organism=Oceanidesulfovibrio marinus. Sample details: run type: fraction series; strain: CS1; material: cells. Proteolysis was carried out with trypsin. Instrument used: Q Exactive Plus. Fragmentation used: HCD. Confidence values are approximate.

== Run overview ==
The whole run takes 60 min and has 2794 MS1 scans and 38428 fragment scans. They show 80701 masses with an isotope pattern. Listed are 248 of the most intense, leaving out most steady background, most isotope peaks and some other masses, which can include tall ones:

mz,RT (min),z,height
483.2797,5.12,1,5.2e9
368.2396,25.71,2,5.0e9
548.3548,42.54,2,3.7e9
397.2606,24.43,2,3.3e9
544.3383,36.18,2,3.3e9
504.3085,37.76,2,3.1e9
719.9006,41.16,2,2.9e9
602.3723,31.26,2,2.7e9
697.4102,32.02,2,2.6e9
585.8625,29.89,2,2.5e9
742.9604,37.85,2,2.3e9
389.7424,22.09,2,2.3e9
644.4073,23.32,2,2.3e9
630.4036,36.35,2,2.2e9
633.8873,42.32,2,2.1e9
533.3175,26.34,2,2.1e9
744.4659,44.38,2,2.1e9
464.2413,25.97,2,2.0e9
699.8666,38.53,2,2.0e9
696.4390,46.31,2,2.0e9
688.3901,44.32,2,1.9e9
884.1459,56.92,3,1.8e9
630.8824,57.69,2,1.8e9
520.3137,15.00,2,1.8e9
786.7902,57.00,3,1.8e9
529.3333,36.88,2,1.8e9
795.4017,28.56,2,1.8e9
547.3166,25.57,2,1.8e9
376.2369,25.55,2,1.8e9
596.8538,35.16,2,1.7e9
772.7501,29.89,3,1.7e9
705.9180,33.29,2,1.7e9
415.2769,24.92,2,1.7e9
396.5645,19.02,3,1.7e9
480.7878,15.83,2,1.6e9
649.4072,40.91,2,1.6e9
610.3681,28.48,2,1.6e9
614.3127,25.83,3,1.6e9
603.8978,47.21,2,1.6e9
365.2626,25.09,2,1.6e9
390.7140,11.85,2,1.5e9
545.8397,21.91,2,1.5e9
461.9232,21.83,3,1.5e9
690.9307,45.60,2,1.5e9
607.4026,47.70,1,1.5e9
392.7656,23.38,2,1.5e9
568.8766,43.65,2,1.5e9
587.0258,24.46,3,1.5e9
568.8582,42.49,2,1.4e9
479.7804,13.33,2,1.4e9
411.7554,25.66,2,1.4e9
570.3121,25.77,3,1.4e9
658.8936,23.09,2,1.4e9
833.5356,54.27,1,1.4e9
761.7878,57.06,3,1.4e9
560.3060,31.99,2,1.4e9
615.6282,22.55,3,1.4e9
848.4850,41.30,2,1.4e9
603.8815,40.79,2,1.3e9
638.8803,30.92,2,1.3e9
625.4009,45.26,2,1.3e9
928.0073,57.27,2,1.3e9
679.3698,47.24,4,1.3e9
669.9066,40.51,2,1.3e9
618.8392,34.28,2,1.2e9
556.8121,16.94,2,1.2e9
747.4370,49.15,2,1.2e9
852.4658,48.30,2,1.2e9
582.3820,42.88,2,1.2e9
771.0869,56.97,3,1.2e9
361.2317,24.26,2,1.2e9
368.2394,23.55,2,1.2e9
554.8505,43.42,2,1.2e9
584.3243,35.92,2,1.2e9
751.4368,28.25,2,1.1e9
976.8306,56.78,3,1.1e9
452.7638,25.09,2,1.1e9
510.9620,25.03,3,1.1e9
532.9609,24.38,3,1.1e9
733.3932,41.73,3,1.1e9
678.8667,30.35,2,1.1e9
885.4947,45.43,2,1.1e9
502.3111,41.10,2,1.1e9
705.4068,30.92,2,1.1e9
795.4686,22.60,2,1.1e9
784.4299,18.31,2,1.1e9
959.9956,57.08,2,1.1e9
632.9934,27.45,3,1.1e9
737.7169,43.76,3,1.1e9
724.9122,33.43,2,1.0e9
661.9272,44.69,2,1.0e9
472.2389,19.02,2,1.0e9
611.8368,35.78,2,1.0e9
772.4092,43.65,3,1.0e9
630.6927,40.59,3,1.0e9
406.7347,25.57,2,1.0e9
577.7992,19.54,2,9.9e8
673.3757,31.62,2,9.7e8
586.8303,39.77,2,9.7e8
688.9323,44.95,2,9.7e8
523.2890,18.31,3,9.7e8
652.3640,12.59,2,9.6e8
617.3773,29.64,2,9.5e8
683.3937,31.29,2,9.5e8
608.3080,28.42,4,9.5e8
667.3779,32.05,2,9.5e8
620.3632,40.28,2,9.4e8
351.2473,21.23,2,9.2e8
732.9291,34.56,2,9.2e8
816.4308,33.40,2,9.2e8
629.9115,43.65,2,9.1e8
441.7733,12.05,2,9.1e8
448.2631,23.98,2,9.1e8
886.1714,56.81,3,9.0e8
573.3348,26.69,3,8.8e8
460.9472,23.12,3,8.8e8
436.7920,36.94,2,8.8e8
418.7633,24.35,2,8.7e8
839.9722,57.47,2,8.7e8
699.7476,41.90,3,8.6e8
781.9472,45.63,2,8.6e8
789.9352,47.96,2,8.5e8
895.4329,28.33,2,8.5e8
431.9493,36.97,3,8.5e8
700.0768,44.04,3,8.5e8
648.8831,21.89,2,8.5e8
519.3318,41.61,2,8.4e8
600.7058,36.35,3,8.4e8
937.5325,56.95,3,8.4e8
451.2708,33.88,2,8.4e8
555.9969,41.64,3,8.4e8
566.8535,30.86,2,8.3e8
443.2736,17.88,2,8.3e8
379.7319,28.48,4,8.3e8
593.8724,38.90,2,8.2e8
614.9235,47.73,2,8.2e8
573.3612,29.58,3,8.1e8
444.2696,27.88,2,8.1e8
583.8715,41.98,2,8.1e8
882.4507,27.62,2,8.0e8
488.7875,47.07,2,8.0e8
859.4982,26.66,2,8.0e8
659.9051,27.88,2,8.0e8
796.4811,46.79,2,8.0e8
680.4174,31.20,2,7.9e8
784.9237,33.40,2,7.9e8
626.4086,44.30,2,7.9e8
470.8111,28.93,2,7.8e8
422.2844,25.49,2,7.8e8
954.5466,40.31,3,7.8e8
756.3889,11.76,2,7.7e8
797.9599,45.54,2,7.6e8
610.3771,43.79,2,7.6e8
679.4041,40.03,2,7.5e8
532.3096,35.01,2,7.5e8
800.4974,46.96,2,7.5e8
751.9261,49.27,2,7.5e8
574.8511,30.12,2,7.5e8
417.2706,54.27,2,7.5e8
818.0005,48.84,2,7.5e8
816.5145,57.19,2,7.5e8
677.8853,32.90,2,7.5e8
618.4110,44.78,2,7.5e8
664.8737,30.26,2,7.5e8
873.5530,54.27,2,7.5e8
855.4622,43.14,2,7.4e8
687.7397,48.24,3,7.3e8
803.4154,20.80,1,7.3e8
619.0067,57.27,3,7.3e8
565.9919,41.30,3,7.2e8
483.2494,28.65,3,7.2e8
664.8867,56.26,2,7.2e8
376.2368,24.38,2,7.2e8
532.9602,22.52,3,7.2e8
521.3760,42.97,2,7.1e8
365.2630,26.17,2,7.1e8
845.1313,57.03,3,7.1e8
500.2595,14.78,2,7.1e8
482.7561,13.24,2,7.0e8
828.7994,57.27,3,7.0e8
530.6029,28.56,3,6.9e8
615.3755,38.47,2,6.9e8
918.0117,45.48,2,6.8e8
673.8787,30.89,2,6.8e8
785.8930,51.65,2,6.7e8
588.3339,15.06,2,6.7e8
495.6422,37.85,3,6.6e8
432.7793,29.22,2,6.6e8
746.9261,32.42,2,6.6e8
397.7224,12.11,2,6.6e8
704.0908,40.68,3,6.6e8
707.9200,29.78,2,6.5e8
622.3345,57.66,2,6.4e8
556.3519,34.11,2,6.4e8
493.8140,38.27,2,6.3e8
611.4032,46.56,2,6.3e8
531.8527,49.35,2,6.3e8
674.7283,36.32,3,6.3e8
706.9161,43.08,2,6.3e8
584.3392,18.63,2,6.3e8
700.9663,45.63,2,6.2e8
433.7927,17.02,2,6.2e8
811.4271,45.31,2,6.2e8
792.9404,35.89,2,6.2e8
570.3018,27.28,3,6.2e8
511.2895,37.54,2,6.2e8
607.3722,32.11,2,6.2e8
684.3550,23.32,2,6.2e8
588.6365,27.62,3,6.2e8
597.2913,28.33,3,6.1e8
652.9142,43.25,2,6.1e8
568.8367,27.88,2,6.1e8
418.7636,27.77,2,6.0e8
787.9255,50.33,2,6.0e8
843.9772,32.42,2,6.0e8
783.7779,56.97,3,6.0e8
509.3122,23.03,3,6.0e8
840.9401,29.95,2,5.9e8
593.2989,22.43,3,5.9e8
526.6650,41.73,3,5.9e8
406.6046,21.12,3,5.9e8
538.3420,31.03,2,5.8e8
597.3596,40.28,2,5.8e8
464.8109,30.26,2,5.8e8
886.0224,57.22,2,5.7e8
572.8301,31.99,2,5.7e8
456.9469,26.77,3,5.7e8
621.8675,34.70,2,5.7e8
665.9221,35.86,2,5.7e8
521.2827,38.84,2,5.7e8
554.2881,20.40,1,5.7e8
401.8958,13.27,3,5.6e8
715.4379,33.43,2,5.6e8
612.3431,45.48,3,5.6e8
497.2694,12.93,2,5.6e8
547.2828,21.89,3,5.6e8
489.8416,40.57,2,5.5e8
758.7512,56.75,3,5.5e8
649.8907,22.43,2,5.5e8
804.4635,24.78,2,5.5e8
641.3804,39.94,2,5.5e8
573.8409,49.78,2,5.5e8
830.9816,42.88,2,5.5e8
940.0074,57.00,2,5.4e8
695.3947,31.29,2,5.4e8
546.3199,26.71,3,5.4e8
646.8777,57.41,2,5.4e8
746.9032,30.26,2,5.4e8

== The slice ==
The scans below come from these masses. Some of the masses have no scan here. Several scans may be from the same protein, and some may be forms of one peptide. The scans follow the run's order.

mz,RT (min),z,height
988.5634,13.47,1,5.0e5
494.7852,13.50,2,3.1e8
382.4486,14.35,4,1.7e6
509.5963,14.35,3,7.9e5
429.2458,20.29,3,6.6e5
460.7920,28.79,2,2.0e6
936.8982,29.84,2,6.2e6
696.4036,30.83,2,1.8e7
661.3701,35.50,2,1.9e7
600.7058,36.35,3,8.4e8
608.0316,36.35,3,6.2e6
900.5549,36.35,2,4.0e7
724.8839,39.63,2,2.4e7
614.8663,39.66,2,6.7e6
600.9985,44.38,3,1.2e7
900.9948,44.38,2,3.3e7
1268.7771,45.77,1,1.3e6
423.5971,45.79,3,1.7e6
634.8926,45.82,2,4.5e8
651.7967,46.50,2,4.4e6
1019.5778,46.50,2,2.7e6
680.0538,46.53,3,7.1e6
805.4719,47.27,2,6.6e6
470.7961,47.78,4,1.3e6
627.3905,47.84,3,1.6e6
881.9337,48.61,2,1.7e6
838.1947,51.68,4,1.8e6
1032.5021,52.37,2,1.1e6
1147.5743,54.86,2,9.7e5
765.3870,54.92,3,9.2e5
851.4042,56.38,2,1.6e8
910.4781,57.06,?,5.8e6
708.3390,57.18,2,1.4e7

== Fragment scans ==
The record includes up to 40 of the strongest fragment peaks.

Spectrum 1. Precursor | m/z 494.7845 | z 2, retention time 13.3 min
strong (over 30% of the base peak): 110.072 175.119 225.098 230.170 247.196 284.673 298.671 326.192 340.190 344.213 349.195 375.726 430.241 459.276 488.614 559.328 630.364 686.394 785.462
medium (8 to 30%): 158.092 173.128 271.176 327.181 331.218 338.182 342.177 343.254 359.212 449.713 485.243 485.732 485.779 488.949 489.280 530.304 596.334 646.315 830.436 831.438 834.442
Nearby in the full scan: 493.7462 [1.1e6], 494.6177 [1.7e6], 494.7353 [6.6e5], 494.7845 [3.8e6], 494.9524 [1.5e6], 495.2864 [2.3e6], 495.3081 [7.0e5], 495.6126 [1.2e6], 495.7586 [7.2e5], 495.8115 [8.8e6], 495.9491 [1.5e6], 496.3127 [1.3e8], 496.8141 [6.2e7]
Call: (+229.16)-LSEAPSR (confidence 95%)
Source protein: UTP--glucose-1-phosphate uridylyltransferase (galU, A0A6P1ZF85)
Matched peaks: 158.092 (y1-NH3), 175.119 (y1), 230.170 (intact tag), 342.177 (y3-NH3), 343.254 (b1), 430.241 (y4), 485.779 (p-H2O²⁺), 559.328 (b3), 630.364 (b4), 646.315 (y6)

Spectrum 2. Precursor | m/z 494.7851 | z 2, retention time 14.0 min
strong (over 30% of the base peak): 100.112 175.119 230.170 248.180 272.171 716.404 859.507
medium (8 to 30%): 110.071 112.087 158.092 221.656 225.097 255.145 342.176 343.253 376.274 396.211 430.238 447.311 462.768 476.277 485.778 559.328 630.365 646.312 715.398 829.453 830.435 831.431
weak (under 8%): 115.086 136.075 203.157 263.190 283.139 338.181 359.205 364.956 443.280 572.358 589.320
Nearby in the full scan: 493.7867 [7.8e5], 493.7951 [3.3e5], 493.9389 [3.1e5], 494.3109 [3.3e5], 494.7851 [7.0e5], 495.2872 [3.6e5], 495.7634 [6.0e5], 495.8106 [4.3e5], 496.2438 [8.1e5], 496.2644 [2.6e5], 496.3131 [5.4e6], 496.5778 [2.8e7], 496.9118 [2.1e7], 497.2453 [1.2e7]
The same precursor as scan 1. Recurring here: scan 1's b1, b3, b4, y1, y4 and y6.
Call: (+229.16)-LSEAPSR (confidence 95%)
Source protein: UTP--glucose-1-phosphate uridylyltransferase (galU, A0A6P1ZF85)
Matched peaks: 112.087 (immonium R-NH3), 158.092 (y1-NH3), 175.119 (y1), 230.170 (intact tag), 342.176 (y3-NH3), 343.253 (b1), 359.205 (y3), 430.238 (y4), 485.778 (p-H2O²⁺), 559.328 (b3), 630.365 (b4), 646.312 (y6)

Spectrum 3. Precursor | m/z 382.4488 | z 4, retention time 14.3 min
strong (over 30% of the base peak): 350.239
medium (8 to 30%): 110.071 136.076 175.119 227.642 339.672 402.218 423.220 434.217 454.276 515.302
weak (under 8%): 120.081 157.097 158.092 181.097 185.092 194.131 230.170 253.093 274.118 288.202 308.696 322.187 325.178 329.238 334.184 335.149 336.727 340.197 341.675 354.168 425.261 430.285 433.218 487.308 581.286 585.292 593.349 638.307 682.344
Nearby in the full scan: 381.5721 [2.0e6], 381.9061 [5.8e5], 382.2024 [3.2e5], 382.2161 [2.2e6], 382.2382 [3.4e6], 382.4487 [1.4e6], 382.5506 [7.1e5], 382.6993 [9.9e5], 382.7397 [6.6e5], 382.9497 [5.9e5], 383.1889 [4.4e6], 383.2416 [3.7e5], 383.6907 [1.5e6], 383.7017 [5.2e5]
Call: (+229.16)-VTYHDPC(+57.02)HLR (confidence 99%)
Source protein: Glycolate oxidase iron-sulfur subunit (DQK91_10495, A0A6P1ZFR7)
Matched peaks: 110.071 (immonium H), 136.076 (immonium Y), 158.092 (y1-NH3), 175.119 (y1), 230.170 (intact tag), 288.202 (y2), 329.238 (b1), 341.675 (y5²⁺), 423.220 (b5²⁺), 425.261 (y3), 430.285 (b2), 585.292 (y4), 593.349 (b3), 682.344 (y5)

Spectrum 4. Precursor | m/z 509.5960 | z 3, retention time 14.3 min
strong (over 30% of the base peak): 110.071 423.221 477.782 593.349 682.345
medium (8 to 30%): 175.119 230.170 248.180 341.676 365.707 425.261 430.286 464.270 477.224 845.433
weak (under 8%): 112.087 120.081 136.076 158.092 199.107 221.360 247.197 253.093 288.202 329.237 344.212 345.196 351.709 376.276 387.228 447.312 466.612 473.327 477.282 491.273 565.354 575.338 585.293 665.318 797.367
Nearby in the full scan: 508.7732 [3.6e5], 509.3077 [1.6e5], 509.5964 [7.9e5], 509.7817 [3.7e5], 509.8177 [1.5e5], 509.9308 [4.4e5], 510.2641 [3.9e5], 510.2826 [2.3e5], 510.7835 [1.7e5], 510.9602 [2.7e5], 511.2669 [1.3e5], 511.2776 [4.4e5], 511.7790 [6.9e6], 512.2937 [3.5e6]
Same neutral mass as scan 3, at another charge and at about the same time. Recurring here: scan 3's b3, b5²⁺, y1, y2, y3, y4, y5 and y5²⁺.
Call: (+229.16)-VTYHDPC(+57.02)HLR (confidence 99%)
Source protein: Glycolate oxidase iron-sulfur subunit (DQK91_10495, A0A6P1ZFR7)
Matched peaks: 110.071 (immonium H), 112.087 (immonium R-NH3), 136.076 (immonium Y), 158.092 (y1-NH3), 175.119 (y1), 230.170 (intact tag), 253.093 (internal HD), 288.202 (y2), 329.237 (b1), 341.676 (y5²⁺), 365.707 (b4²⁺), 423.221 (b5²⁺), 425.261 (y3), 430.286 (b2), 565.354 (a3), 575.338 (b3-H2O), 585.293 (y4), 593.349 (b3), 665.318 (y5-NH3), 682.345 (y5), 797.367 (y6), 845.433 (b5)

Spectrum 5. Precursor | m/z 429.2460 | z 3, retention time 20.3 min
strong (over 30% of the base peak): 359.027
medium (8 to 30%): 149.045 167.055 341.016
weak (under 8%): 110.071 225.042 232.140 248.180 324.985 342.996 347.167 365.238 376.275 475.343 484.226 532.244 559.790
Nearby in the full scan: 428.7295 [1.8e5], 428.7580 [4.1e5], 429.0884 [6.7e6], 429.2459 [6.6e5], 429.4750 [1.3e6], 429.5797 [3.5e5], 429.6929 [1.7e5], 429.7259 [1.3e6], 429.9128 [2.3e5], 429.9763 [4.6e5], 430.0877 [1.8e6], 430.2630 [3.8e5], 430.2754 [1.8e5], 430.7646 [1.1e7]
Call: (+229.16)-SYVM(+15.99)PSK(+229.16) (confidence 60%)
Source protein: SPOR domain-containing protein (DQK91_08270, A0A6P1ZHC5), if the peptide is right
Matched peaks: 376.275 (y1)

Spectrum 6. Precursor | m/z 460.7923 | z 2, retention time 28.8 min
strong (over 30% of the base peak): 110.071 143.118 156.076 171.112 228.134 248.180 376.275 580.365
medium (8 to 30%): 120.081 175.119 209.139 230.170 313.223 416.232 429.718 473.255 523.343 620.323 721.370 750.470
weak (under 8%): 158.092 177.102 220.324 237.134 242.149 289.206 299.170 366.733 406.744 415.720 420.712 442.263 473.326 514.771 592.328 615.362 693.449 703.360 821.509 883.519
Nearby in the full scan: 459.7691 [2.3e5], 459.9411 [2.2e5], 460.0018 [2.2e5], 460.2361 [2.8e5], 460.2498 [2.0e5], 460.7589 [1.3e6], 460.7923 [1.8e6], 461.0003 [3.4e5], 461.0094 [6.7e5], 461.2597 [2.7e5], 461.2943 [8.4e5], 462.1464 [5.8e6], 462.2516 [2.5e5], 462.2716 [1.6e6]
Call: VAGLGFK(+229.16) (confidence 99%)
Source protein: SPOR domain-containing protein (DQK91_08270, A0A6P1ZHC5)
Matched peaks: 120.081 (immonium F), 143.118 (a2), 171.112 (b2), 228.134 (b3), 230.170 (intact tag), 242.149 (internal AGL), 299.170 (internal AGLG), 376.275 (y1), 523.343 (y2), 580.365 (y3), 693.449 (y4), 750.470 (y5), 821.509 (y6)

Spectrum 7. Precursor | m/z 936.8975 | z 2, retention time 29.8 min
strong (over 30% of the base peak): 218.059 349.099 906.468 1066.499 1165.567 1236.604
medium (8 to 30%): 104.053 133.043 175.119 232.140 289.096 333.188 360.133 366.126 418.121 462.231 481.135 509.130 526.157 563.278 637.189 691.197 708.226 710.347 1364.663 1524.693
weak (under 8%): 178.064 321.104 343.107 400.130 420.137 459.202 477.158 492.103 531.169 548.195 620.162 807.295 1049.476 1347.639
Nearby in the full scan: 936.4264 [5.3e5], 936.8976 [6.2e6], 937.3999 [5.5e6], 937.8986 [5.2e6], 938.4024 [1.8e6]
Call: C(+57.02)GMC(+57.02)QAVC(+57.02)PVFTETGR (confidence 99%)
Source protein: Glycolate oxidase iron-sulfur subunit (DQK91_10495, A0A6P1ZFR7)
Matched peaks: 104.053 (immonium M), 133.043 (a1), 175.119 (y1), 218.059 (b2), 232.140 (y2), 289.096 (internal C(+57.02)Q), 321.104 (a3), 333.188 (y3), 349.099 (b3), 360.133 (internal C(+57.02)QA), 420.137 (internal MC(+57.02)Q), 459.202 (internal C(+57.02)QAV), 462.231 (y4), 477.158 (internal GMC(+57.02)Q), 481.135 (a4), 509.130 (b4), 563.278 (y5), 620.162 (b5-NH3), 637.189 (b5), 691.197 (b6-NH3), 708.226 (b6), 710.347 (y6), 807.295 (b7), 906.468 (y8), 1049.476 (y9-NH3), 1066.499 (y9), 1165.567 (y10), 1236.604 (y11), 1347.639 (y12-NH3), 1364.663 (y12), 1524.693 (y13)

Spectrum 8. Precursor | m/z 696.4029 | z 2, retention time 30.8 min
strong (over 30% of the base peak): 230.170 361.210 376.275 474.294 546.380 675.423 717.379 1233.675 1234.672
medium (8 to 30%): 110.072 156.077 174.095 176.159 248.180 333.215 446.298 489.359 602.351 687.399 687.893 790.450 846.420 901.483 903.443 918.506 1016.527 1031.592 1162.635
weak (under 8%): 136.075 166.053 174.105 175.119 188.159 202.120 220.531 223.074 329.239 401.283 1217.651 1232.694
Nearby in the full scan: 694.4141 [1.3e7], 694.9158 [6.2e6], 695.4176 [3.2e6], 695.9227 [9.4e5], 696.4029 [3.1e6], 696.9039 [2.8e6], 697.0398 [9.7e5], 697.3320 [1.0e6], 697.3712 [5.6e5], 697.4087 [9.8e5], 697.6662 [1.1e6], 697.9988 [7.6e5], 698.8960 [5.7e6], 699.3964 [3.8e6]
Call: (+229.16)-MIQDEGLK(+229.16) (confidence 99%)
Source protein: Nucleoside diphosphate kinase (ndk, A0A6P1ZEC6)
Matched peaks: 230.170 (intact tag), 333.215 (a1), 361.210 (b1), 376.275 (y1), 446.298 (a2), 474.294 (b2), 489.359 (y2), 546.380 (y3), 602.351 (b3), 675.423 (y4), 687.399 (p-H2O²⁺), 687.893 (p-NH3²⁺), 717.379 (b4), 790.450 (y5), 846.420 (b5), 901.483 (y6-NH3), 903.443 (b6), 918.506 (y6), 1016.527 (b7), 1031.592 (y7)

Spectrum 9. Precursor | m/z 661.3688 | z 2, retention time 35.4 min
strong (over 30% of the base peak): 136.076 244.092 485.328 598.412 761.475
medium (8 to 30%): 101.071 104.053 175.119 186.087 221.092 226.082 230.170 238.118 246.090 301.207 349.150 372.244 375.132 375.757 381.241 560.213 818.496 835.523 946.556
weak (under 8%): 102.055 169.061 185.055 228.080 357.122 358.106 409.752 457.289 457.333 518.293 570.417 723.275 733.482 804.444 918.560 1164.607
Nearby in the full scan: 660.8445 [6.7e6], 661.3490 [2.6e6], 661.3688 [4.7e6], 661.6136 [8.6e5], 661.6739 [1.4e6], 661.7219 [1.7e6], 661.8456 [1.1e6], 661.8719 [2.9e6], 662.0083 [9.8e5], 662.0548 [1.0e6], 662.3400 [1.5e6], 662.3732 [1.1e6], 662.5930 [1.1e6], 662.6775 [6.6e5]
Call: (+229.16)-FALQDETLR (confidence 35%)
Source protein: UTP--glucose-1-phosphate uridylyltransferase (galU, A0A6P1ZF85), if the peptide is right
Matched peaks: 101.071 (immonium Q), 102.055 (immonium E), 175.119 (y1), 230.170 (intact tag), 518.293 (y4), 804.444 (b5)

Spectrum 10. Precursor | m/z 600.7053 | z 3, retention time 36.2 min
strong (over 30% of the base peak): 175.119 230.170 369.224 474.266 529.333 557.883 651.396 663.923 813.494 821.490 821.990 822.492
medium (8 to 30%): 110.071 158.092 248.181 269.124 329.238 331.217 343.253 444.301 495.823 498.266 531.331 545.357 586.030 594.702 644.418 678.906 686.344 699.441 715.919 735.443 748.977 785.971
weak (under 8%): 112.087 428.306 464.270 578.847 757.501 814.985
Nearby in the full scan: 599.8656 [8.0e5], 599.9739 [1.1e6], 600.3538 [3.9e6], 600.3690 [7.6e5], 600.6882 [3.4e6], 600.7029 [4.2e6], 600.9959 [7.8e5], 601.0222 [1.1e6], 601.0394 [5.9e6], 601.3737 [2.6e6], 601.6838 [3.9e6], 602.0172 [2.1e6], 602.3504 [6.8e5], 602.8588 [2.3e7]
Call: (+229.16)-TLSIIK(+229.16)PDAVER (confidence 99%)
Source protein: Nucleoside diphosphate kinase (ndk, A0A6P1ZEC6)
Matched peaks: 112.087 (immonium R-NH3), 158.092 (y1-NH3), 175.119 (y1), 230.170 (intact tag), 331.217 (b1), 444.301 (b2), 474.266 (y4), 531.331 (b3), 557.883 (b6²⁺), 578.847 (y8²⁺), 594.702 (p-H2O³⁺), 644.418 (b4), 663.923 (b8²⁺), 678.906 (y10²⁺), 686.344 (y6), 699.441 (b9²⁺), 735.443 (y11²⁺), 748.977 (b10²⁺), 757.501 (b5), 813.494 (b11²⁺)

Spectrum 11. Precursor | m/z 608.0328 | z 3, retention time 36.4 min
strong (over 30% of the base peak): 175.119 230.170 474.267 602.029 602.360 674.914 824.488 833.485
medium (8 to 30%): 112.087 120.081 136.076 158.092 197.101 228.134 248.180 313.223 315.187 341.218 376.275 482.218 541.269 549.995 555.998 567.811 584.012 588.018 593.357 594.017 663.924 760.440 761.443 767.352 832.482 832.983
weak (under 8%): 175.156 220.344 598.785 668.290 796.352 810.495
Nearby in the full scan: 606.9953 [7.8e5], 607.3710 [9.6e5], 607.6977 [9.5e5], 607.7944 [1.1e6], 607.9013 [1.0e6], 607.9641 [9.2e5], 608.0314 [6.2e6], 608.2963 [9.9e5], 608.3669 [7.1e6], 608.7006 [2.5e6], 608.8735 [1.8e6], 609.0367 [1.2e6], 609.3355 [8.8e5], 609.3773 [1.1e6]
Call: unknown

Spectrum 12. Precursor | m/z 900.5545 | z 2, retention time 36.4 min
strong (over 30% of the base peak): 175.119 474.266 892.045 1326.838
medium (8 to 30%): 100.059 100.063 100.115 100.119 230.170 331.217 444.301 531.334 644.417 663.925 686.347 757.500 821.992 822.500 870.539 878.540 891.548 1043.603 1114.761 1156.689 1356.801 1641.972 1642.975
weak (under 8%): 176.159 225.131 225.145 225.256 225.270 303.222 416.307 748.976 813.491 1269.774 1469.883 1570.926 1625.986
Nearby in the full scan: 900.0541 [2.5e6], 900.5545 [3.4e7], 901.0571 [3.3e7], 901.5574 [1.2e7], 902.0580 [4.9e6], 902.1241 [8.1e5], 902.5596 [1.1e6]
Same neutral mass as scan 10, in a different charge state and at about the same time. The peaks in common include that scan's b4, b5, b8²⁺, b10²⁺, b11²⁺, y1, y4 and y6.
Call: (+229.16)-TLSIIK(+229.16)PDAVER (confidence 99%)
Source protein: Nucleoside diphosphate kinase (ndk, A0A6P1ZEC6)
Matched peaks: 175.119 (y1), 230.170 (intact tag), 303.222 (a1), 331.217 (b1), 416.307 (a2), 444.301 (b2), 474.266 (y4), 531.334 (b3), 644.417 (b4), 663.925 (b8²⁺), 686.347 (y6), 748.976 (b10²⁺), 757.500 (b5), 813.491 (b11²⁺), 891.548 (p-H2O²⁺), 892.045 (p-NH3²⁺), 1043.603 (y7), 1114.761 (b6), 1156.689 (y8), 1269.774 (y9), 1326.838 (b8), 1356.801 (y10), 1469.883 (y11), 1625.986 (b11)

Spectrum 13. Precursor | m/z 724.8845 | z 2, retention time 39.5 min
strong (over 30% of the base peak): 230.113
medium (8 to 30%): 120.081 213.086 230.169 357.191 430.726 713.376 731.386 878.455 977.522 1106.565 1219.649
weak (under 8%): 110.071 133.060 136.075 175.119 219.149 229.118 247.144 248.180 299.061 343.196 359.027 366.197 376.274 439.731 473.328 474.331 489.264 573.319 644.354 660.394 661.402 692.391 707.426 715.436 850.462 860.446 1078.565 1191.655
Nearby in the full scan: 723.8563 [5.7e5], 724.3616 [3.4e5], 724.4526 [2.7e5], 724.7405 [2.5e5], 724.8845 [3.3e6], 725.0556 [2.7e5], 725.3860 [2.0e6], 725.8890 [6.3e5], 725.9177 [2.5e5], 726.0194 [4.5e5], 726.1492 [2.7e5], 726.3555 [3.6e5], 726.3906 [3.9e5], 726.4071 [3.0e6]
Call: (+229.16)-ATGNASFVELPN (confidence 99%)
Source protein: Glycolate oxidase iron-sulfur subunit (DQK91_10495, A0A6P1ZFR7)
Matched peaks: 120.081 (immonium F), 133.060 (y1), 213.086 (y2-NH3), 219.149 (internal FV-CO), 229.118 (internal VE), 230.113 (y2), 230.169 (intact tag), 247.144 (internal FV), 343.196 (y3), 573.319 (b4), 644.354 (b5), 713.376 (b6-H2O), 731.386 (b6), 850.462 (a7), 860.446 (b7-H2O), 878.455 (b7), 977.522 (b8), 1078.565 (a9), 1106.565 (b9), 1191.655 (a10), 1219.649 (b10)

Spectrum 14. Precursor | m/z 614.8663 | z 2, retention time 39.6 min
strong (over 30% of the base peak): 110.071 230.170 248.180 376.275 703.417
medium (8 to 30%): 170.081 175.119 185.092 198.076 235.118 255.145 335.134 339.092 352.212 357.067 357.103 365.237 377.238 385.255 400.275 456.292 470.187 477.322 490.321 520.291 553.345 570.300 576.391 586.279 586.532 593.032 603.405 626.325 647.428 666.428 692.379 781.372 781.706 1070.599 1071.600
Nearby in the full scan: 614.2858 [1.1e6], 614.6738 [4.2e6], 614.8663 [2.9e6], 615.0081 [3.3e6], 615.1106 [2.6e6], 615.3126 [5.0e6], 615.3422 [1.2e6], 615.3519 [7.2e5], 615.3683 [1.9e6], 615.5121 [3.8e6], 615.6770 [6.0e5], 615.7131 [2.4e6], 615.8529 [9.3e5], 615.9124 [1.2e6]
Call: (+229.16)-FILPEQPR (confidence 90%)
Source protein: 4Fe-4S dicluster domain-containing protein (DQK91_14415, A0A6P1ZH70)
Matched peaks: 175.119 (y1), 230.170 (intact tag), 255.145 (y2-NH3), 377.238 (b1), 490.321 (b2), 603.405 (b3), 626.325 (y5)

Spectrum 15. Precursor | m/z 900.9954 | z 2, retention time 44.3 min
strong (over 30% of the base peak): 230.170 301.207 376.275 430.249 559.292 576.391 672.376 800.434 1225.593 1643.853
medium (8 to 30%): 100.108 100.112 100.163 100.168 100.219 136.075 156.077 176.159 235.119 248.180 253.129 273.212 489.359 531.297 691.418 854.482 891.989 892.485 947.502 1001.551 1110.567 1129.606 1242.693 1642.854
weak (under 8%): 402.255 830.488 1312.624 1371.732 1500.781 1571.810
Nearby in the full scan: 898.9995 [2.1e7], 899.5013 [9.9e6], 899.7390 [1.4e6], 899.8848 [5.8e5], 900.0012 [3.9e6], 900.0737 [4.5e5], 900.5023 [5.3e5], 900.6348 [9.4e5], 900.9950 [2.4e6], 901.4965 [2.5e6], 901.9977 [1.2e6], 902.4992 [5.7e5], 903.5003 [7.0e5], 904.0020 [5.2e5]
Call: (+229.16)-AEELQFYDSLK(+229.16) (confidence 99%)
Source protein: SPOR domain-containing protein (DQK91_08270, A0A6P1ZHC5)
Matched peaks: 136.075 (immonium Y), 230.170 (intact tag), 273.212 (a1), 301.207 (b1), 376.275 (y1), 402.255 (a2), 430.249 (b2), 489.359 (y2), 531.297 (a3), 559.292 (b3), 576.391 (y3), 672.376 (b4), 691.418 (y4), 800.434 (b5), 854.482 (y5), 891.989 (p-H2O²⁺), 892.485 (p-NH3²⁺), 947.502 (b6), 1001.551 (y6), 1110.567 (b7), 1129.606 (y7), 1225.593 (b8), 1242.693 (y8), 1312.624 (b9), 1371.732 (y9), 1500.781 (y10)

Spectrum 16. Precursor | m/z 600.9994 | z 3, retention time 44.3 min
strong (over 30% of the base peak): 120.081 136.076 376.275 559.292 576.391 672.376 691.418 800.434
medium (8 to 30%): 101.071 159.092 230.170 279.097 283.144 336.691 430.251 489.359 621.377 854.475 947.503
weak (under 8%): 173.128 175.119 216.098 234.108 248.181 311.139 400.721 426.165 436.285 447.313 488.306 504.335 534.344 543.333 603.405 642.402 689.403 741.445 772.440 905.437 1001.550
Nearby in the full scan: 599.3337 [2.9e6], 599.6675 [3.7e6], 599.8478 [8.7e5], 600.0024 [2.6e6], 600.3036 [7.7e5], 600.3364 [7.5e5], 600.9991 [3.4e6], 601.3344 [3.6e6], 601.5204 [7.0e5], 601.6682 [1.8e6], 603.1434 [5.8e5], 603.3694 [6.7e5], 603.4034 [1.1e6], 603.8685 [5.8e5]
The same neutral mass as scan 15, in a different charge state and at about the same time. Shared peaks include that scan's b5, b6, y1, y2, y3, y4, y5 and y6.
Call: (+229.16)-AEELQFYDSLK(+229.16) (confidence 99%)
Source protein: SPOR domain-containing protein (DQK91_08270, A0A6P1ZHC5)
Matched peaks: 101.071 (immonium Q), 120.081 (immonium F), 136.076 (immonium Y), 230.170 (intact tag), 279.097 (internal YD), 283.144 (internal FY-CO), 311.139 (internal FY), 376.275 (y1), 426.165 (internal FYD), 430.251 (b2), 489.359 (y2), 559.292 (b3), 576.391 (y3), 672.376 (b4), 691.418 (y4), 772.440 (a5), 800.434 (b5), 854.475 (y5), 947.503 (b6), 1001.550 (y6)

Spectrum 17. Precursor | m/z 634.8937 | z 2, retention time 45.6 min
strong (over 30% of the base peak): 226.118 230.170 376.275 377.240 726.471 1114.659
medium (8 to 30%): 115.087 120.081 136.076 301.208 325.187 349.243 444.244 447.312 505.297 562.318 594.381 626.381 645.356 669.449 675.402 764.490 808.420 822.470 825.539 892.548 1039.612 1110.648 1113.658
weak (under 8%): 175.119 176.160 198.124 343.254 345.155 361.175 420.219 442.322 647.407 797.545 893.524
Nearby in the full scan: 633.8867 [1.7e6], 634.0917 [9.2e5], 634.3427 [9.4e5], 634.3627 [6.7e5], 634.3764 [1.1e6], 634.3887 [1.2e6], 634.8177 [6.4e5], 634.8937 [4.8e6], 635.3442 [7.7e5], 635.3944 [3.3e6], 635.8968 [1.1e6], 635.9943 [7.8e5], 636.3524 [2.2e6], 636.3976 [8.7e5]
Call: (+229.16)-FQGLFAK(+229.16) (confidence 99%)
Source protein: Glycolate oxidase iron-sulfur subunit (DQK91_10495, A0A6P1ZFR7)
Matched peaks: 120.081 (immonium F), 230.170 (intact tag), 349.243 (a1), 376.275 (y1), 377.240 (b1), 447.312 (y2), 505.297 (b2), 562.318 (b3), 594.381 (y3), 626.381 (p-NH3²⁺), 647.407 (a4), 675.402 (b4), 764.490 (y5), 822.470 (b5), 892.548 (y6)

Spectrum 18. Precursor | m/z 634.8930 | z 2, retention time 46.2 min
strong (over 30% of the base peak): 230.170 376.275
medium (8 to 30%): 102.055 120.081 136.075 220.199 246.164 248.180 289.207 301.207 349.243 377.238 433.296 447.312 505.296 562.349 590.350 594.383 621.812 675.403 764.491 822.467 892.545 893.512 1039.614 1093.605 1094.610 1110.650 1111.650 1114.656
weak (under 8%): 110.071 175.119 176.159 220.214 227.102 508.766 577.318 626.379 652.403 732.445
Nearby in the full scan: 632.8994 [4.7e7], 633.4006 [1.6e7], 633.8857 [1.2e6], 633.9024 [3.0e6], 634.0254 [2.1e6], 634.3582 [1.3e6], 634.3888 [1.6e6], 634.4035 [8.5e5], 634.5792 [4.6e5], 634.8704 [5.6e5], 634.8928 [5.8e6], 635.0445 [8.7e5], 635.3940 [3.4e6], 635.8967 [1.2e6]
The same precursor as scan 17. Shared peaks include scan 17's b2, b4, b5, y1, y2, y3, y5 and y6.
Call: (+229.16)-FQGLFAK(+229.16) (confidence 95%)
Source protein: Glycolate oxidase iron-sulfur subunit (DQK91_10495, A0A6P1ZFR7)
Matched peaks: 120.081 (immonium F), 230.170 (intact tag), 349.243 (a1), 376.275 (y1), 377.238 (b1), 447.312 (y2), 505.296 (b2), 594.383 (y3), 626.379 (p-NH3²⁺), 675.403 (b4), 764.491 (y5), 822.467 (b5), 892.545 (y6), 893.512 (b6)

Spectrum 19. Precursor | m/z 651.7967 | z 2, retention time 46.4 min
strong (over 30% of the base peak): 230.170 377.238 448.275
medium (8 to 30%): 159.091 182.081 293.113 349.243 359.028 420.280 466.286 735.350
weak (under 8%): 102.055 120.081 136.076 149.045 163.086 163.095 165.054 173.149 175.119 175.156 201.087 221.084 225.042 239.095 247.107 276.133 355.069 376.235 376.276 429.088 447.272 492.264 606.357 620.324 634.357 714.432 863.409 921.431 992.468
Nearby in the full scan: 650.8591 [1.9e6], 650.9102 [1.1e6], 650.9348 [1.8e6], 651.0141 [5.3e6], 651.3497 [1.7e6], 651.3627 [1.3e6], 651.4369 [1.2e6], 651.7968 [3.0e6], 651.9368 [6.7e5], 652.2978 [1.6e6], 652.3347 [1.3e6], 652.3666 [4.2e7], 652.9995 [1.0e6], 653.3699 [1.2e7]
Call: (+229.16)-FDAGDWAEY (confidence 99%)
Source protein: UTP--glucose-1-phosphate uridylyltransferase (galU, A0A6P1ZF85)
Matched peaks: 102.055 (immonium E), 120.081 (immonium F), 136.076 (immonium Y), 159.091 (immonium W), 182.081 (y1), 201.087 (internal AE), 230.170 (intact tag), 293.113 (y2-H2O), 349.243 (a1), 377.238 (b1), 492.264 (b2), 620.324 (b4), 735.350 (b5), 921.431 (b6), 992.468 (b7)

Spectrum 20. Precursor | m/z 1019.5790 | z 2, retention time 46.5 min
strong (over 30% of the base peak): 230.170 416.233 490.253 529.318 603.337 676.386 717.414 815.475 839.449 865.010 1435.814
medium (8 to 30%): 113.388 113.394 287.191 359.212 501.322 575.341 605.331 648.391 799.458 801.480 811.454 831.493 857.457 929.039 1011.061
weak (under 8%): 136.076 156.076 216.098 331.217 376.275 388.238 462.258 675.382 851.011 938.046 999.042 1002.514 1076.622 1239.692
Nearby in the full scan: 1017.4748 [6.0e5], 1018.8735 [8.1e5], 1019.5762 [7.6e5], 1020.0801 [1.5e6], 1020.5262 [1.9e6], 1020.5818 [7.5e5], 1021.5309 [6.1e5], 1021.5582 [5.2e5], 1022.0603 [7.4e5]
Call: (+229.16)-EMLPVYNK(+229.16)PVVQY (confidence 99%)
Source protein: UTP--glucose-1-phosphate uridylyltransferase (galU, A0A6P1ZF85)
Matched peaks: 136.076 (immonium Y), 230.170 (intact tag), 331.217 (a1), 359.212 (b1), 462.258 (a2), 490.253 (b2), 575.341 (a3), 603.337 (b3), 605.331 (y5), 717.414 (b8²⁺), 799.458 (b5), 815.475 (b10²⁺), 831.493 (internal PVYNK(+229.16)), 865.010 (b11²⁺), 929.039 (b12²⁺), 1011.061 (p-NH3²⁺), 1076.622 (y7), 1239.692 (y8), 1435.814 (y10)

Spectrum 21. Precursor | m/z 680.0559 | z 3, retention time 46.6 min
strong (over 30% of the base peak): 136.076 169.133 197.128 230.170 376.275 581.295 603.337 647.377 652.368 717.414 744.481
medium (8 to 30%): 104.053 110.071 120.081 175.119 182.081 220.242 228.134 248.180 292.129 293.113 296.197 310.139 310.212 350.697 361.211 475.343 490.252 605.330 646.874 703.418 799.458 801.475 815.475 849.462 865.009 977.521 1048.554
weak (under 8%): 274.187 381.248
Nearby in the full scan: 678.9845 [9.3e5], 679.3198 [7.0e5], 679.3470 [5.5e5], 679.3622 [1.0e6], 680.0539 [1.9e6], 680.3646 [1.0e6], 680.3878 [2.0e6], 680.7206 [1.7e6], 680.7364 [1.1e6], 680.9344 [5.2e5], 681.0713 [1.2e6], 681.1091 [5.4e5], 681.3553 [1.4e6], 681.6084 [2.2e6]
Same neutral mass as scan 20, at another charge and at about the same time. The peaks in common include that scan's b2, b3, b5, b8²⁺, b10²⁺, b11²⁺ and y5.
Call: (+229.16)-EMLPVYNK(+229.16)PVVQY (confidence 99%)
Source protein: UTP--glucose-1-phosphate uridylyltransferase (galU, A0A6P1ZF85)
Matched peaks: 104.053 (immonium M), 136.076 (immonium Y), 182.081 (y1), 230.170 (intact tag), 292.129 (y2-H2O), 293.113 (y2-NH3), 296.197 (internal PVV), 310.139 (y2), 310.212 (internal LPV), 490.252 (b2), 603.337 (b3), 605.330 (y5), 717.414 (b8²⁺), 799.458 (b5), 815.475 (b10²⁺), 865.009 (b11²⁺)

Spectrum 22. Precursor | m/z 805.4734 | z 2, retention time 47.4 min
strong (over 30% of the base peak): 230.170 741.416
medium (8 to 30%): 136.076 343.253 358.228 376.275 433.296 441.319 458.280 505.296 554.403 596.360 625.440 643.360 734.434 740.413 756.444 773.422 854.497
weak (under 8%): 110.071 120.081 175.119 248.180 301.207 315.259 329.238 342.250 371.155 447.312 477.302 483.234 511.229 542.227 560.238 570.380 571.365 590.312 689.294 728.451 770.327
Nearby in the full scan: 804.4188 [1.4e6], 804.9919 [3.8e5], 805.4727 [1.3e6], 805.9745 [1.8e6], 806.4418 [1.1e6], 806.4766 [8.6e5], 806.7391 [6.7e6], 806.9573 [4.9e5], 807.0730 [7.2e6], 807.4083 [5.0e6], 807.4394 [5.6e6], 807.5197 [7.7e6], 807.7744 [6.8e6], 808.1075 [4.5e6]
Call: (+229.16)-LDANIPFYAK(+229.16) (confidence 99%)
Source protein: ABC transporter substrate-binding protein (DQK91_01310, A0A6P1ZM45)
Matched peaks: 120.081 (immonium F), 136.076 (immonium Y), 230.170 (intact tag), 315.259 (a1), 343.253 (b1), 376.275 (y1), 447.312 (y2), 458.280 (b2), 643.360 (b4), 728.451 (a5), 740.413 (y4-NH3), 756.444 (b5), 854.497 (y5)

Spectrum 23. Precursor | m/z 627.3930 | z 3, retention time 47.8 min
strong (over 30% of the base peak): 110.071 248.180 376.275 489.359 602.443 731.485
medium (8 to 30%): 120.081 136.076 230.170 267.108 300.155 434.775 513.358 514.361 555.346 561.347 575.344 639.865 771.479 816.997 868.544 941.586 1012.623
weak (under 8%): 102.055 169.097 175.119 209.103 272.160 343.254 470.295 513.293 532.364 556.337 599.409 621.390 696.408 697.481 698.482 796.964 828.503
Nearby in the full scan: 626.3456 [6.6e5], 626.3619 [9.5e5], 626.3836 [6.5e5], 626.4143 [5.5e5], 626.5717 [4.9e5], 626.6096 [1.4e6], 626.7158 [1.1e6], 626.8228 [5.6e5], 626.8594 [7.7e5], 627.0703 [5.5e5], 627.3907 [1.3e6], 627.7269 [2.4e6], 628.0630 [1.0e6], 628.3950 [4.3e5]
Call: (+229.16)-ISLLDGLAHEILK(+229.16) (confidence 99%)
Source protein: Glycolate oxidase iron-sulfur subunit (DQK91_10495, A0A6P1ZFR7)
Matched peaks: 102.055 (immonium E), 110.071 (immonium H), 209.103 (internal AH), 230.170 (intact tag), 267.108 (internal HE), 343.254 (b1), 376.275 (y1), 434.775 (y5²⁺), 470.295 (y6²⁺), 489.359 (y2), 555.346 (y8²⁺), 575.344 (b9²⁺), 602.443 (y3), 621.390 (p-H2O³⁺), 639.865 (b10²⁺), 696.408 (b11²⁺), 731.485 (y4), 771.479 (b5), 828.503 (b6), 868.544 (y5), 941.586 (b7), 1012.623 (b8)

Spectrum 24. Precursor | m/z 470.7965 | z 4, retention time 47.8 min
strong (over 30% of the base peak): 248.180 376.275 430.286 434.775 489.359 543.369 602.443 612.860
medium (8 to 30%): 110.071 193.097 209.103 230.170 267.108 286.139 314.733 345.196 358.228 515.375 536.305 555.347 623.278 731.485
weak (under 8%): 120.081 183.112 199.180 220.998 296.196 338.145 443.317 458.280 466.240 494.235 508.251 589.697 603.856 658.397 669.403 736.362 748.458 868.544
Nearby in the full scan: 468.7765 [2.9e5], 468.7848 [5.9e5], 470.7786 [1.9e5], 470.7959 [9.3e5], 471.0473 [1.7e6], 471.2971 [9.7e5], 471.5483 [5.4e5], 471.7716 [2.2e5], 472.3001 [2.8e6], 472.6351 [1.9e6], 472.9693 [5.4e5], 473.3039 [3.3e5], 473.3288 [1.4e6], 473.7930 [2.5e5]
Same neutral mass as scan 23, at another charge and at about the same time. Recurring here: scan 23's y1, y2, y3, y4, y5, y5²⁺ and y8²⁺.
Call: (+229.16)-ISLLDGLAHEILK(+229.16) (confidence 99%)
Source protein: Glycolate oxidase iron-sulfur subunit (DQK91_10495, A0A6P1ZFR7)
Matched peaks: 110.071 (immonium H), 209.103 (internal AH), 230.170 (intact tag), 267.108 (internal HE), 286.139 (internal LDG), 338.145 (internal AHE), 376.275 (y1), 430.286 (b2), 434.775 (y5²⁺), 489.359 (y2), 515.375 (a3), 543.369 (b3), 555.347 (y8²⁺), 602.443 (y3), 603.856 (y9-H2O²⁺), 612.860 (y9²⁺), 669.403 (y10²⁺), 731.485 (y4), 868.544 (y5)

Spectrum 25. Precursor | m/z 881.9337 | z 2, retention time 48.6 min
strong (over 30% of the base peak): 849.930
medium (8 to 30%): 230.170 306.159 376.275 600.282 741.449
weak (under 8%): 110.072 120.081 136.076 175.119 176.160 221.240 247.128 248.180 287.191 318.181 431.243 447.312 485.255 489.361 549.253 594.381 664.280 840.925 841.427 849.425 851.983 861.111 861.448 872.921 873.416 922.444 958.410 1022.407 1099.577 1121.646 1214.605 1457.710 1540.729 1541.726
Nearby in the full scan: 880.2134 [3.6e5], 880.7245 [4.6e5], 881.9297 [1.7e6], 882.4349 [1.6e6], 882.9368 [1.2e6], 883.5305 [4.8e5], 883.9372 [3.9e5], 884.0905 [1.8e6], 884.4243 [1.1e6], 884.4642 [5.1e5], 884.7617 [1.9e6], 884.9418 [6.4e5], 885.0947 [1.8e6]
Call: (+229.16)-GM(+15.99)DDGWDFFAK(+229.16) (confidence 99%)
Source protein: ABC transporter substrate-binding protein (DQK91_01310, A0A6P1ZM45)
Matched peaks: 120.081 (immonium F), 230.170 (intact tag), 287.191 (b1), 376.275 (y1), 447.312 (y2), 485.255 (b3-CH4SO), 549.253 (b3), 594.381 (y3), 600.282 (b4-CH4SO), 664.280 (b4), 741.449 (y4), 849.930 (p-CH4SO²⁺), 872.921 (p-H2O²⁺), 873.416 (p-NH3²⁺), 958.410 (b7-CH4SO), 1022.407 (b7), 1099.577 (y7), 1214.605 (y8)

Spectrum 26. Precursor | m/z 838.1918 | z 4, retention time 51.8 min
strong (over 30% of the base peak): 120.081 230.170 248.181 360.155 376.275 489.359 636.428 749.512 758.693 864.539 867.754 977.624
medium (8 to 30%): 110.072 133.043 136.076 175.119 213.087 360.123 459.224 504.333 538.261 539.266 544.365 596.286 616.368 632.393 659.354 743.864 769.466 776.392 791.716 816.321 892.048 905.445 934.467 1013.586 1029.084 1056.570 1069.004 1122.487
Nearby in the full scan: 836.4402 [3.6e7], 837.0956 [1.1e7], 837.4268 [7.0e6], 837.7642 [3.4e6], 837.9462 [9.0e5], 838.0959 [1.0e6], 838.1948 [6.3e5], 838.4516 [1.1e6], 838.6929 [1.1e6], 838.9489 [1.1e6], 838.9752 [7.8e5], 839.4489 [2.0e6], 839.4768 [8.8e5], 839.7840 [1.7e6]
Call: (+229.16)-C(+57.02)LLC(+57.02)GTC(+57.02)QANC(+57.02)PSGVHVLDIFLK(+229.16)AR via the M+2 peak (confidence 60%)
Source protein: Glycolate oxidase iron-sulfur subunit (DQK91_10495, A0A6P1ZFR7), if the peptide is right
Matched peaks: 110.072 (immonium H), 120.081 (immonium F), 133.043 (immonium C(cam)), 175.119 (y1), 230.170 (intact tag), 616.368 (b3), 776.392 (b4), 934.467 (b6)

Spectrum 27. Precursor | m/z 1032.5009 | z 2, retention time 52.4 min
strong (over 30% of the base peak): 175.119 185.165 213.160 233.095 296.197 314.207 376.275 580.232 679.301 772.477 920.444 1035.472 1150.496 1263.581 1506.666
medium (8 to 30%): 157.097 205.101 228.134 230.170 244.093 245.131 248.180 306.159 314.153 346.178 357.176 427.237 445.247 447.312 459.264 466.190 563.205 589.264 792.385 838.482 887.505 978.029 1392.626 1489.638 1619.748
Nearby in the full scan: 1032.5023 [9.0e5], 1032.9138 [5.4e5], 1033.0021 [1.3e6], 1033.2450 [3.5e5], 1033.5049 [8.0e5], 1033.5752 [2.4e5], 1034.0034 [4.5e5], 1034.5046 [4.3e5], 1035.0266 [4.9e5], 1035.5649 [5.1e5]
Call: LVTMLNELDDQLVNC(+57.02)MR (confidence 99%)
Source protein: Glycolate oxidase iron-sulfur subunit (DQK91_10495, A0A6P1ZFR7)
Matched peaks: 175.119 (y1), 185.165 (a2), 205.101 (internal TM-CO), 213.160 (b2), 228.134 (internal LN), 233.095 (internal TM), 244.093 (internal NE), 245.131 (internal ML), 296.197 (b3-H2O), 306.159 (y2), 314.207 (b3), 346.178 (internal TML), 357.176 (internal LNE), 427.237 (b4-H2O), 445.247 (b4), 466.190 (y3), 563.205 (y4-NH3), 580.232 (y4), 679.301 (y5), 792.385 (y6), 920.444 (y7), 1035.472 (y8), 1150.496 (y9), 1263.581 (y10), 1392.626 (y11), 1489.638 (y12-NH3), 1506.666 (y12), 1619.748 (y13)

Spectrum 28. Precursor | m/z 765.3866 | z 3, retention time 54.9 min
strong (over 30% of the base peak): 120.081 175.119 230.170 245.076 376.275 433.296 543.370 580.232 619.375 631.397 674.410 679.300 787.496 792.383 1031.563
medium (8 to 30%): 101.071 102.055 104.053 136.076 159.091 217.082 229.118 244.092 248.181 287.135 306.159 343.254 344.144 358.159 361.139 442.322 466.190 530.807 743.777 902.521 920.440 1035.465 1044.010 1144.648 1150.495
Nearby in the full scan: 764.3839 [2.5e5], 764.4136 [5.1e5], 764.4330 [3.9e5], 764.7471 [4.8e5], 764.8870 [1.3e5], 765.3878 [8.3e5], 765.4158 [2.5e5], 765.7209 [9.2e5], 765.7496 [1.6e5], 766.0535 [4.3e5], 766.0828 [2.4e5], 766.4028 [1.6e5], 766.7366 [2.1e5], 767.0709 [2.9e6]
Compared with scan 27, this peptide measures about 230.15 Da heavier. Shared peaks include scan 27's y2, y3, y4, y5, y6, y7, y8 and y9.
Call: (+229.16)-LVTMLN(+0.98)ELDDQLVNC(+57.02)MR (confidence 99%)
Source protein: Glycolate oxidase iron-sulfur subunit (DQK91_10495, A0A6P1ZFR7)
Matched peaks: 101.071 (immonium Q), 102.055 (immonium E), 104.053 (immonium M), 175.119 (y1), 217.082 (internal N(+0.98)E-CO), 229.118 (internal LN(+0.98)), 230.170 (intact tag), 244.092 (internal DQ), 245.076 (internal N(+0.98)E), 306.159 (y2), 343.254 (b1), 344.144 (internal LDD), 358.159 (internal LN(+0.98)E), 442.322 (b2), 466.190 (y3), 543.370 (b3), 580.232 (y4), 674.410 (b4), 679.300 (y5), 787.496 (b5), 792.383 (y6), 902.521 (b6), 920.440 (y7), 1031.563 (b7), 1035.465 (y8), 1144.648 (b8), 1150.495 (y9)

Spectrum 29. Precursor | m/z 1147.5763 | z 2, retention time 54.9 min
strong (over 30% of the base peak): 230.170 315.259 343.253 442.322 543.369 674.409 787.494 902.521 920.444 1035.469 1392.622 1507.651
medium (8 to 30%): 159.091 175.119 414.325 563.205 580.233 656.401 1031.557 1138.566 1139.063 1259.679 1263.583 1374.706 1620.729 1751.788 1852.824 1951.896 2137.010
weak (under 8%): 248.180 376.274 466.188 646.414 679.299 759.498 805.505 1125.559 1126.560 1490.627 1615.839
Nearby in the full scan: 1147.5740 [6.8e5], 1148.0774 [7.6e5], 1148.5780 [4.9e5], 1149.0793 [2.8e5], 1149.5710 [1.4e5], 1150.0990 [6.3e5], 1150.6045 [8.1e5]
The same neutral mass as scan 28, in a different charge state and at about the same time. The peaks in common include scan 28's b6, b7, y1, y3, y4, y5, y7 and y8.
Call: (+229.16)-LVTMLN(+0.98)ELDDQLVNC(+57.02)MR (confidence 99%)
Source protein: Glycolate oxidase iron-sulfur subunit (DQK91_10495, A0A6P1ZFR7)
Matched peaks: 175.119 (y1), 230.170 (intact tag), 315.259 (a1), 343.253 (b1), 414.325 (a2), 442.322 (b2), 466.188 (y3), 543.369 (b3), 563.205 (y4-NH3), 580.233 (y4), 646.414 (a4), 656.401 (b4-H2O), 674.409 (b4), 679.299 (y5), 759.498 (a5), 787.494 (b5), 902.521 (b6), 920.444 (y7), 1031.557 (b7), 1035.469 (y8), 1138.566 (p-H2O²⁺), 1139.063 (p-NH3²⁺), 1259.679 (b9), 1263.583 (y10), 1374.706 (b10), 1392.622 (y11), 1490.627 (y12-NH3), 1507.651 (y12), 1615.839 (b12), 1620.729 (y13), 1751.788 (y14), 1852.824 (y15), 1951.896 (y16)

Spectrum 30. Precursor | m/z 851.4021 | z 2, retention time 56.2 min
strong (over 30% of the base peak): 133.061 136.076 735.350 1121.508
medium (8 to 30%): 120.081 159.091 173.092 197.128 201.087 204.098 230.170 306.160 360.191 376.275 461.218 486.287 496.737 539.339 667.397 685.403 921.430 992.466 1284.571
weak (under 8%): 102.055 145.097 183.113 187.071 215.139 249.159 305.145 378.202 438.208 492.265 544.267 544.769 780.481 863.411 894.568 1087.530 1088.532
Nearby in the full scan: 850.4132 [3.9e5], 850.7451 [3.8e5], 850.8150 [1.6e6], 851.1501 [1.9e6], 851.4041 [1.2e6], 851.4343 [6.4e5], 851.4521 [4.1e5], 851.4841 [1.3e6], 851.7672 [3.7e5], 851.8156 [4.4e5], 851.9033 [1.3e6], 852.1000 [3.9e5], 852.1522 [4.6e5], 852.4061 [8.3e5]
Compared with scan 19, the neutral mass is about 399.21 Da heavier. The peaks in common include scan 19's b2, b5, b6 and b7.
Call: (+229.16)-FDAGDWAEYLTAN (confidence 99%)
Source protein: UTP--glucose-1-phosphate uridylyltransferase (galU, A0A6P1ZF85)
Matched peaks: 102.055 (immonium E), 120.081 (immonium F), 133.061 (y1), 136.076 (immonium Y), 145.097 (internal TA-CO), 159.091 (immonium W), 173.092 (internal TA), 187.071 (y2-NH3), 197.128 (internal LT-H2O), 201.087 (internal AE), 204.098 (y2), 215.139 (internal LT), 230.170 (intact tag), 305.145 (y3), 360.191 (internal YLT-H2O), 378.202 (internal YLT), 492.265 (b2), 735.350 (b5), 921.430 (b6), 992.466 (b7), 1121.508 (b8), 1284.571 (b9)

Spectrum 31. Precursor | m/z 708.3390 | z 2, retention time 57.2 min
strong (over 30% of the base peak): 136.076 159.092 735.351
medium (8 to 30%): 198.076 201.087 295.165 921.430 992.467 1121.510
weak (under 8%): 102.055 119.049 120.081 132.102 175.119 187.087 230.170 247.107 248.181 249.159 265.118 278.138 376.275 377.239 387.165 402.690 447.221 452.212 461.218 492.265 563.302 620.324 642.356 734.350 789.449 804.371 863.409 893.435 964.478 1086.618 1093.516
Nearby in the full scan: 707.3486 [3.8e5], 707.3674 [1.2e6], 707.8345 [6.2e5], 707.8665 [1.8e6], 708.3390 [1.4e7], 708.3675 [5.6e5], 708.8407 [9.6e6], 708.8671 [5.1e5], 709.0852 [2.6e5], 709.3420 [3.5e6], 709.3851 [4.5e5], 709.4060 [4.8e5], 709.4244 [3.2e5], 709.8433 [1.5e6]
Relative to scan 19, this peptide measures about 113.08 Da heavier. Shared peaks include that scan's b1, b2, b4, b5, b6 and b7. Shifted by that mass: that scan's y1 to 295.165 (y2 here).
Call: (+229.16)-FDAGDWAEYL (confidence 99%)
Source protein: UTP--glucose-1-phosphate uridylyltransferase (galU, A0A6P1ZF85)
Matched peaks: 102.055 (immonium E), 120.081 (immonium F), 132.102 (y1), 136.076 (immonium Y), 159.092 (immonium W), 201.087 (internal AE), 230.170 (intact tag), 295.165 (y2), 377.239 (b1), 387.165 (internal WAE), 492.265 (b2), 563.302 (b3), 620.324 (b4), 735.351 (b5), 893.435 (a6), 921.430 (b6), 964.478 (a7), 992.467 (b7), 1093.516 (a8), 1121.510 (b8)

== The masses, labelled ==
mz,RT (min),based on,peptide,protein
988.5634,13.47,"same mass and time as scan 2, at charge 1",(+229.16)-LSEAPSR,galU
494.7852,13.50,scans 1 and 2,(+229.16)-LSEAPSR,galU
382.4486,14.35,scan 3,(+229.16)-VTYHDPC(+57.02)HLR,Glycolate oxidase iron-sulfur subunit (A0A6P1ZFR7)
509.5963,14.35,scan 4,(+229.16)-VTYHDPC(+57.02)HLR,Glycolate oxidase iron-sulfur subunit (A0A6P1ZFR7)
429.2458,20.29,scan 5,(+229.16)-SYVM(+15.99)PSK(+229.16) (uncertain),"SPOR domain-containing protein (A0A6P1ZHC5), if the peptide is right"
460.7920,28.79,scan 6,VAGLGFK(+229.16),SPOR domain-containing protein (A0A6P1ZHC5)
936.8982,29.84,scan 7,C(+57.02)GMC(+57.02)QAVC(+57.02)PVFTETGR,Glycolate oxidase iron-sulfur subunit (A0A6P1ZFR7)
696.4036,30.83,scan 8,(+229.16)-MIQDEGLK(+229.16),ndk
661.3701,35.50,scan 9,(+229.16)-FALQDETLR (only a guess),"galU, if the peptide is right"
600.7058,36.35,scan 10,(+229.16)-TLSIIK(+229.16)PDAVER,ndk
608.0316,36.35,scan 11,unknown,-
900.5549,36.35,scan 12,(+229.16)-TLSIIK(+229.16)PDAVER,ndk
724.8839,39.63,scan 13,(+229.16)-ATGNASFVELPN,Glycolate oxidase iron-sulfur subunit (A0A6P1ZFR7)
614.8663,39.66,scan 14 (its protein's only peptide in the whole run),(+229.16)-FILPEQPR,4Fe-4S dicluster domain-containing protein (A0A6P1ZH70) (rests on one peptide)
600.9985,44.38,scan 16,(+229.16)-AEELQFYDSLK(+229.16),SPOR domain-containing protein (A0A6P1ZHC5)
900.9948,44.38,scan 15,(+229.16)-AEELQFYDSLK(+229.16),SPOR domain-containing protein (A0A6P1ZHC5)
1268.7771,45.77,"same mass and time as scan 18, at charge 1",(+229.16)-FQGLFAK(+229.16),Glycolate oxidase iron-sulfur subunit (A0A6P1ZFR7)
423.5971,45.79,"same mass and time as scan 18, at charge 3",(+229.16)-FQGLFAK(+229.16),Glycolate oxidase iron-sulfur subunit (A0A6P1ZFR7)
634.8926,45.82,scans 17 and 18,(+229.16)-FQGLFAK(+229.16),Glycolate oxidase iron-sulfur subunit (A0A6P1ZFR7)
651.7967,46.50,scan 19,(+229.16)-FDAGDWAEY,galU
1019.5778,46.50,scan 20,(+229.16)-EMLPVYNK(+229.16)PVVQY,galU
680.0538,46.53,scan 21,(+229.16)-EMLPVYNK(+229.16)PVVQY,galU
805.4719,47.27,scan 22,(+229.16)-LDANIPFYAK(+229.16),ABC transporter substrate-binding protein (A0A6P1ZM45)
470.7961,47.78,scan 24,(+229.16)-ISLLDGLAHEILK(+229.16),Glycolate oxidase iron-sulfur subunit (A0A6P1ZFR7)
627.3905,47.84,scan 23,(+229.16)-ISLLDGLAHEILK(+229.16),Glycolate oxidase iron-sulfur subunit (A0A6P1ZFR7)
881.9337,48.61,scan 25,(+229.16)-GM(+15.99)DDGWDFFAK(+229.16),ABC transporter substrate-binding protein (A0A6P1ZM45)
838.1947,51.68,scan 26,(+229.16)-C(+57.02)LLC(+57.02)GTC(+57.02)QANC(+57.02)PSGVHVLDIFLK(+229.16)AR via the M+2 peak (uncertain),"Glycolate oxidase iron-sulfur subunit (A0A6P1ZFR7), if the peptide is right"
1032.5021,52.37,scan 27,LVTMLNELDDQLVNC(+57.02)MR,Glycolate oxidase iron-sulfur subunit (A0A6P1ZFR7)
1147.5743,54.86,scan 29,(+229.16)-LVTMLN(+0.98)ELDDQLVNC(+57.02)MR,Glycolate oxidase iron-sulfur subunit (A0A6P1ZFR7)
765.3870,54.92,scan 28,(+229.16)-LVTMLN(+0.98)ELDDQLVNC(+57.02)MR,Glycolate oxidase iron-sulfur subunit (A0A6P1ZFR7)
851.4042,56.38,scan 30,(+229.16)-FDAGDWAEYLTAN,galU
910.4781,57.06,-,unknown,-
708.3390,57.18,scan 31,(+229.16)-FDAGDWAEYL,galU

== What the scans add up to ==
- Scans 1, 2, 19, 20, 21, 30 and 31: 5 peptides of UTP--glucose-1-phosphate uridylyltransferase (galU, A0A6P1ZF85). These scans cover residues 27-39, 193-199 and 252-264 of its 289 residues. Scan 9 may belong here too.
- Scans 3, 4, 7, 13, 17, 18, 23, 24, 27, 28 and 29: 6 peptides of Glycolate oxidase iron-sulfur subunit (DQK91_10495, A0A6P1ZFR7). These scans cover residues 7-39, 48-60, 133-139, 318-327 and 342-353 of its 427 residues. Scan 26 may belong here too.
- Scans 6, 15 and 16: 2 peptides of SPOR domain-containing protein (DQK91_08270, A0A6P1ZHC5). These scans cover residues 84-94 and 227-233 of its 283 residues. Scan 5 may belong here too.
- Scans 8, 10 and 12: 2 peptides of Nucleoside diphosphate kinase (ndk, A0A6P1ZEC6). These scans cover residues 5-16 and 25-32 of its 139 residues.
- Scans 22 and 25: 2 peptides of ABC transporter substrate-binding protein (DQK91_01310, A0A6P1ZM45). These scans cover residues 184-204 of its 333 residues.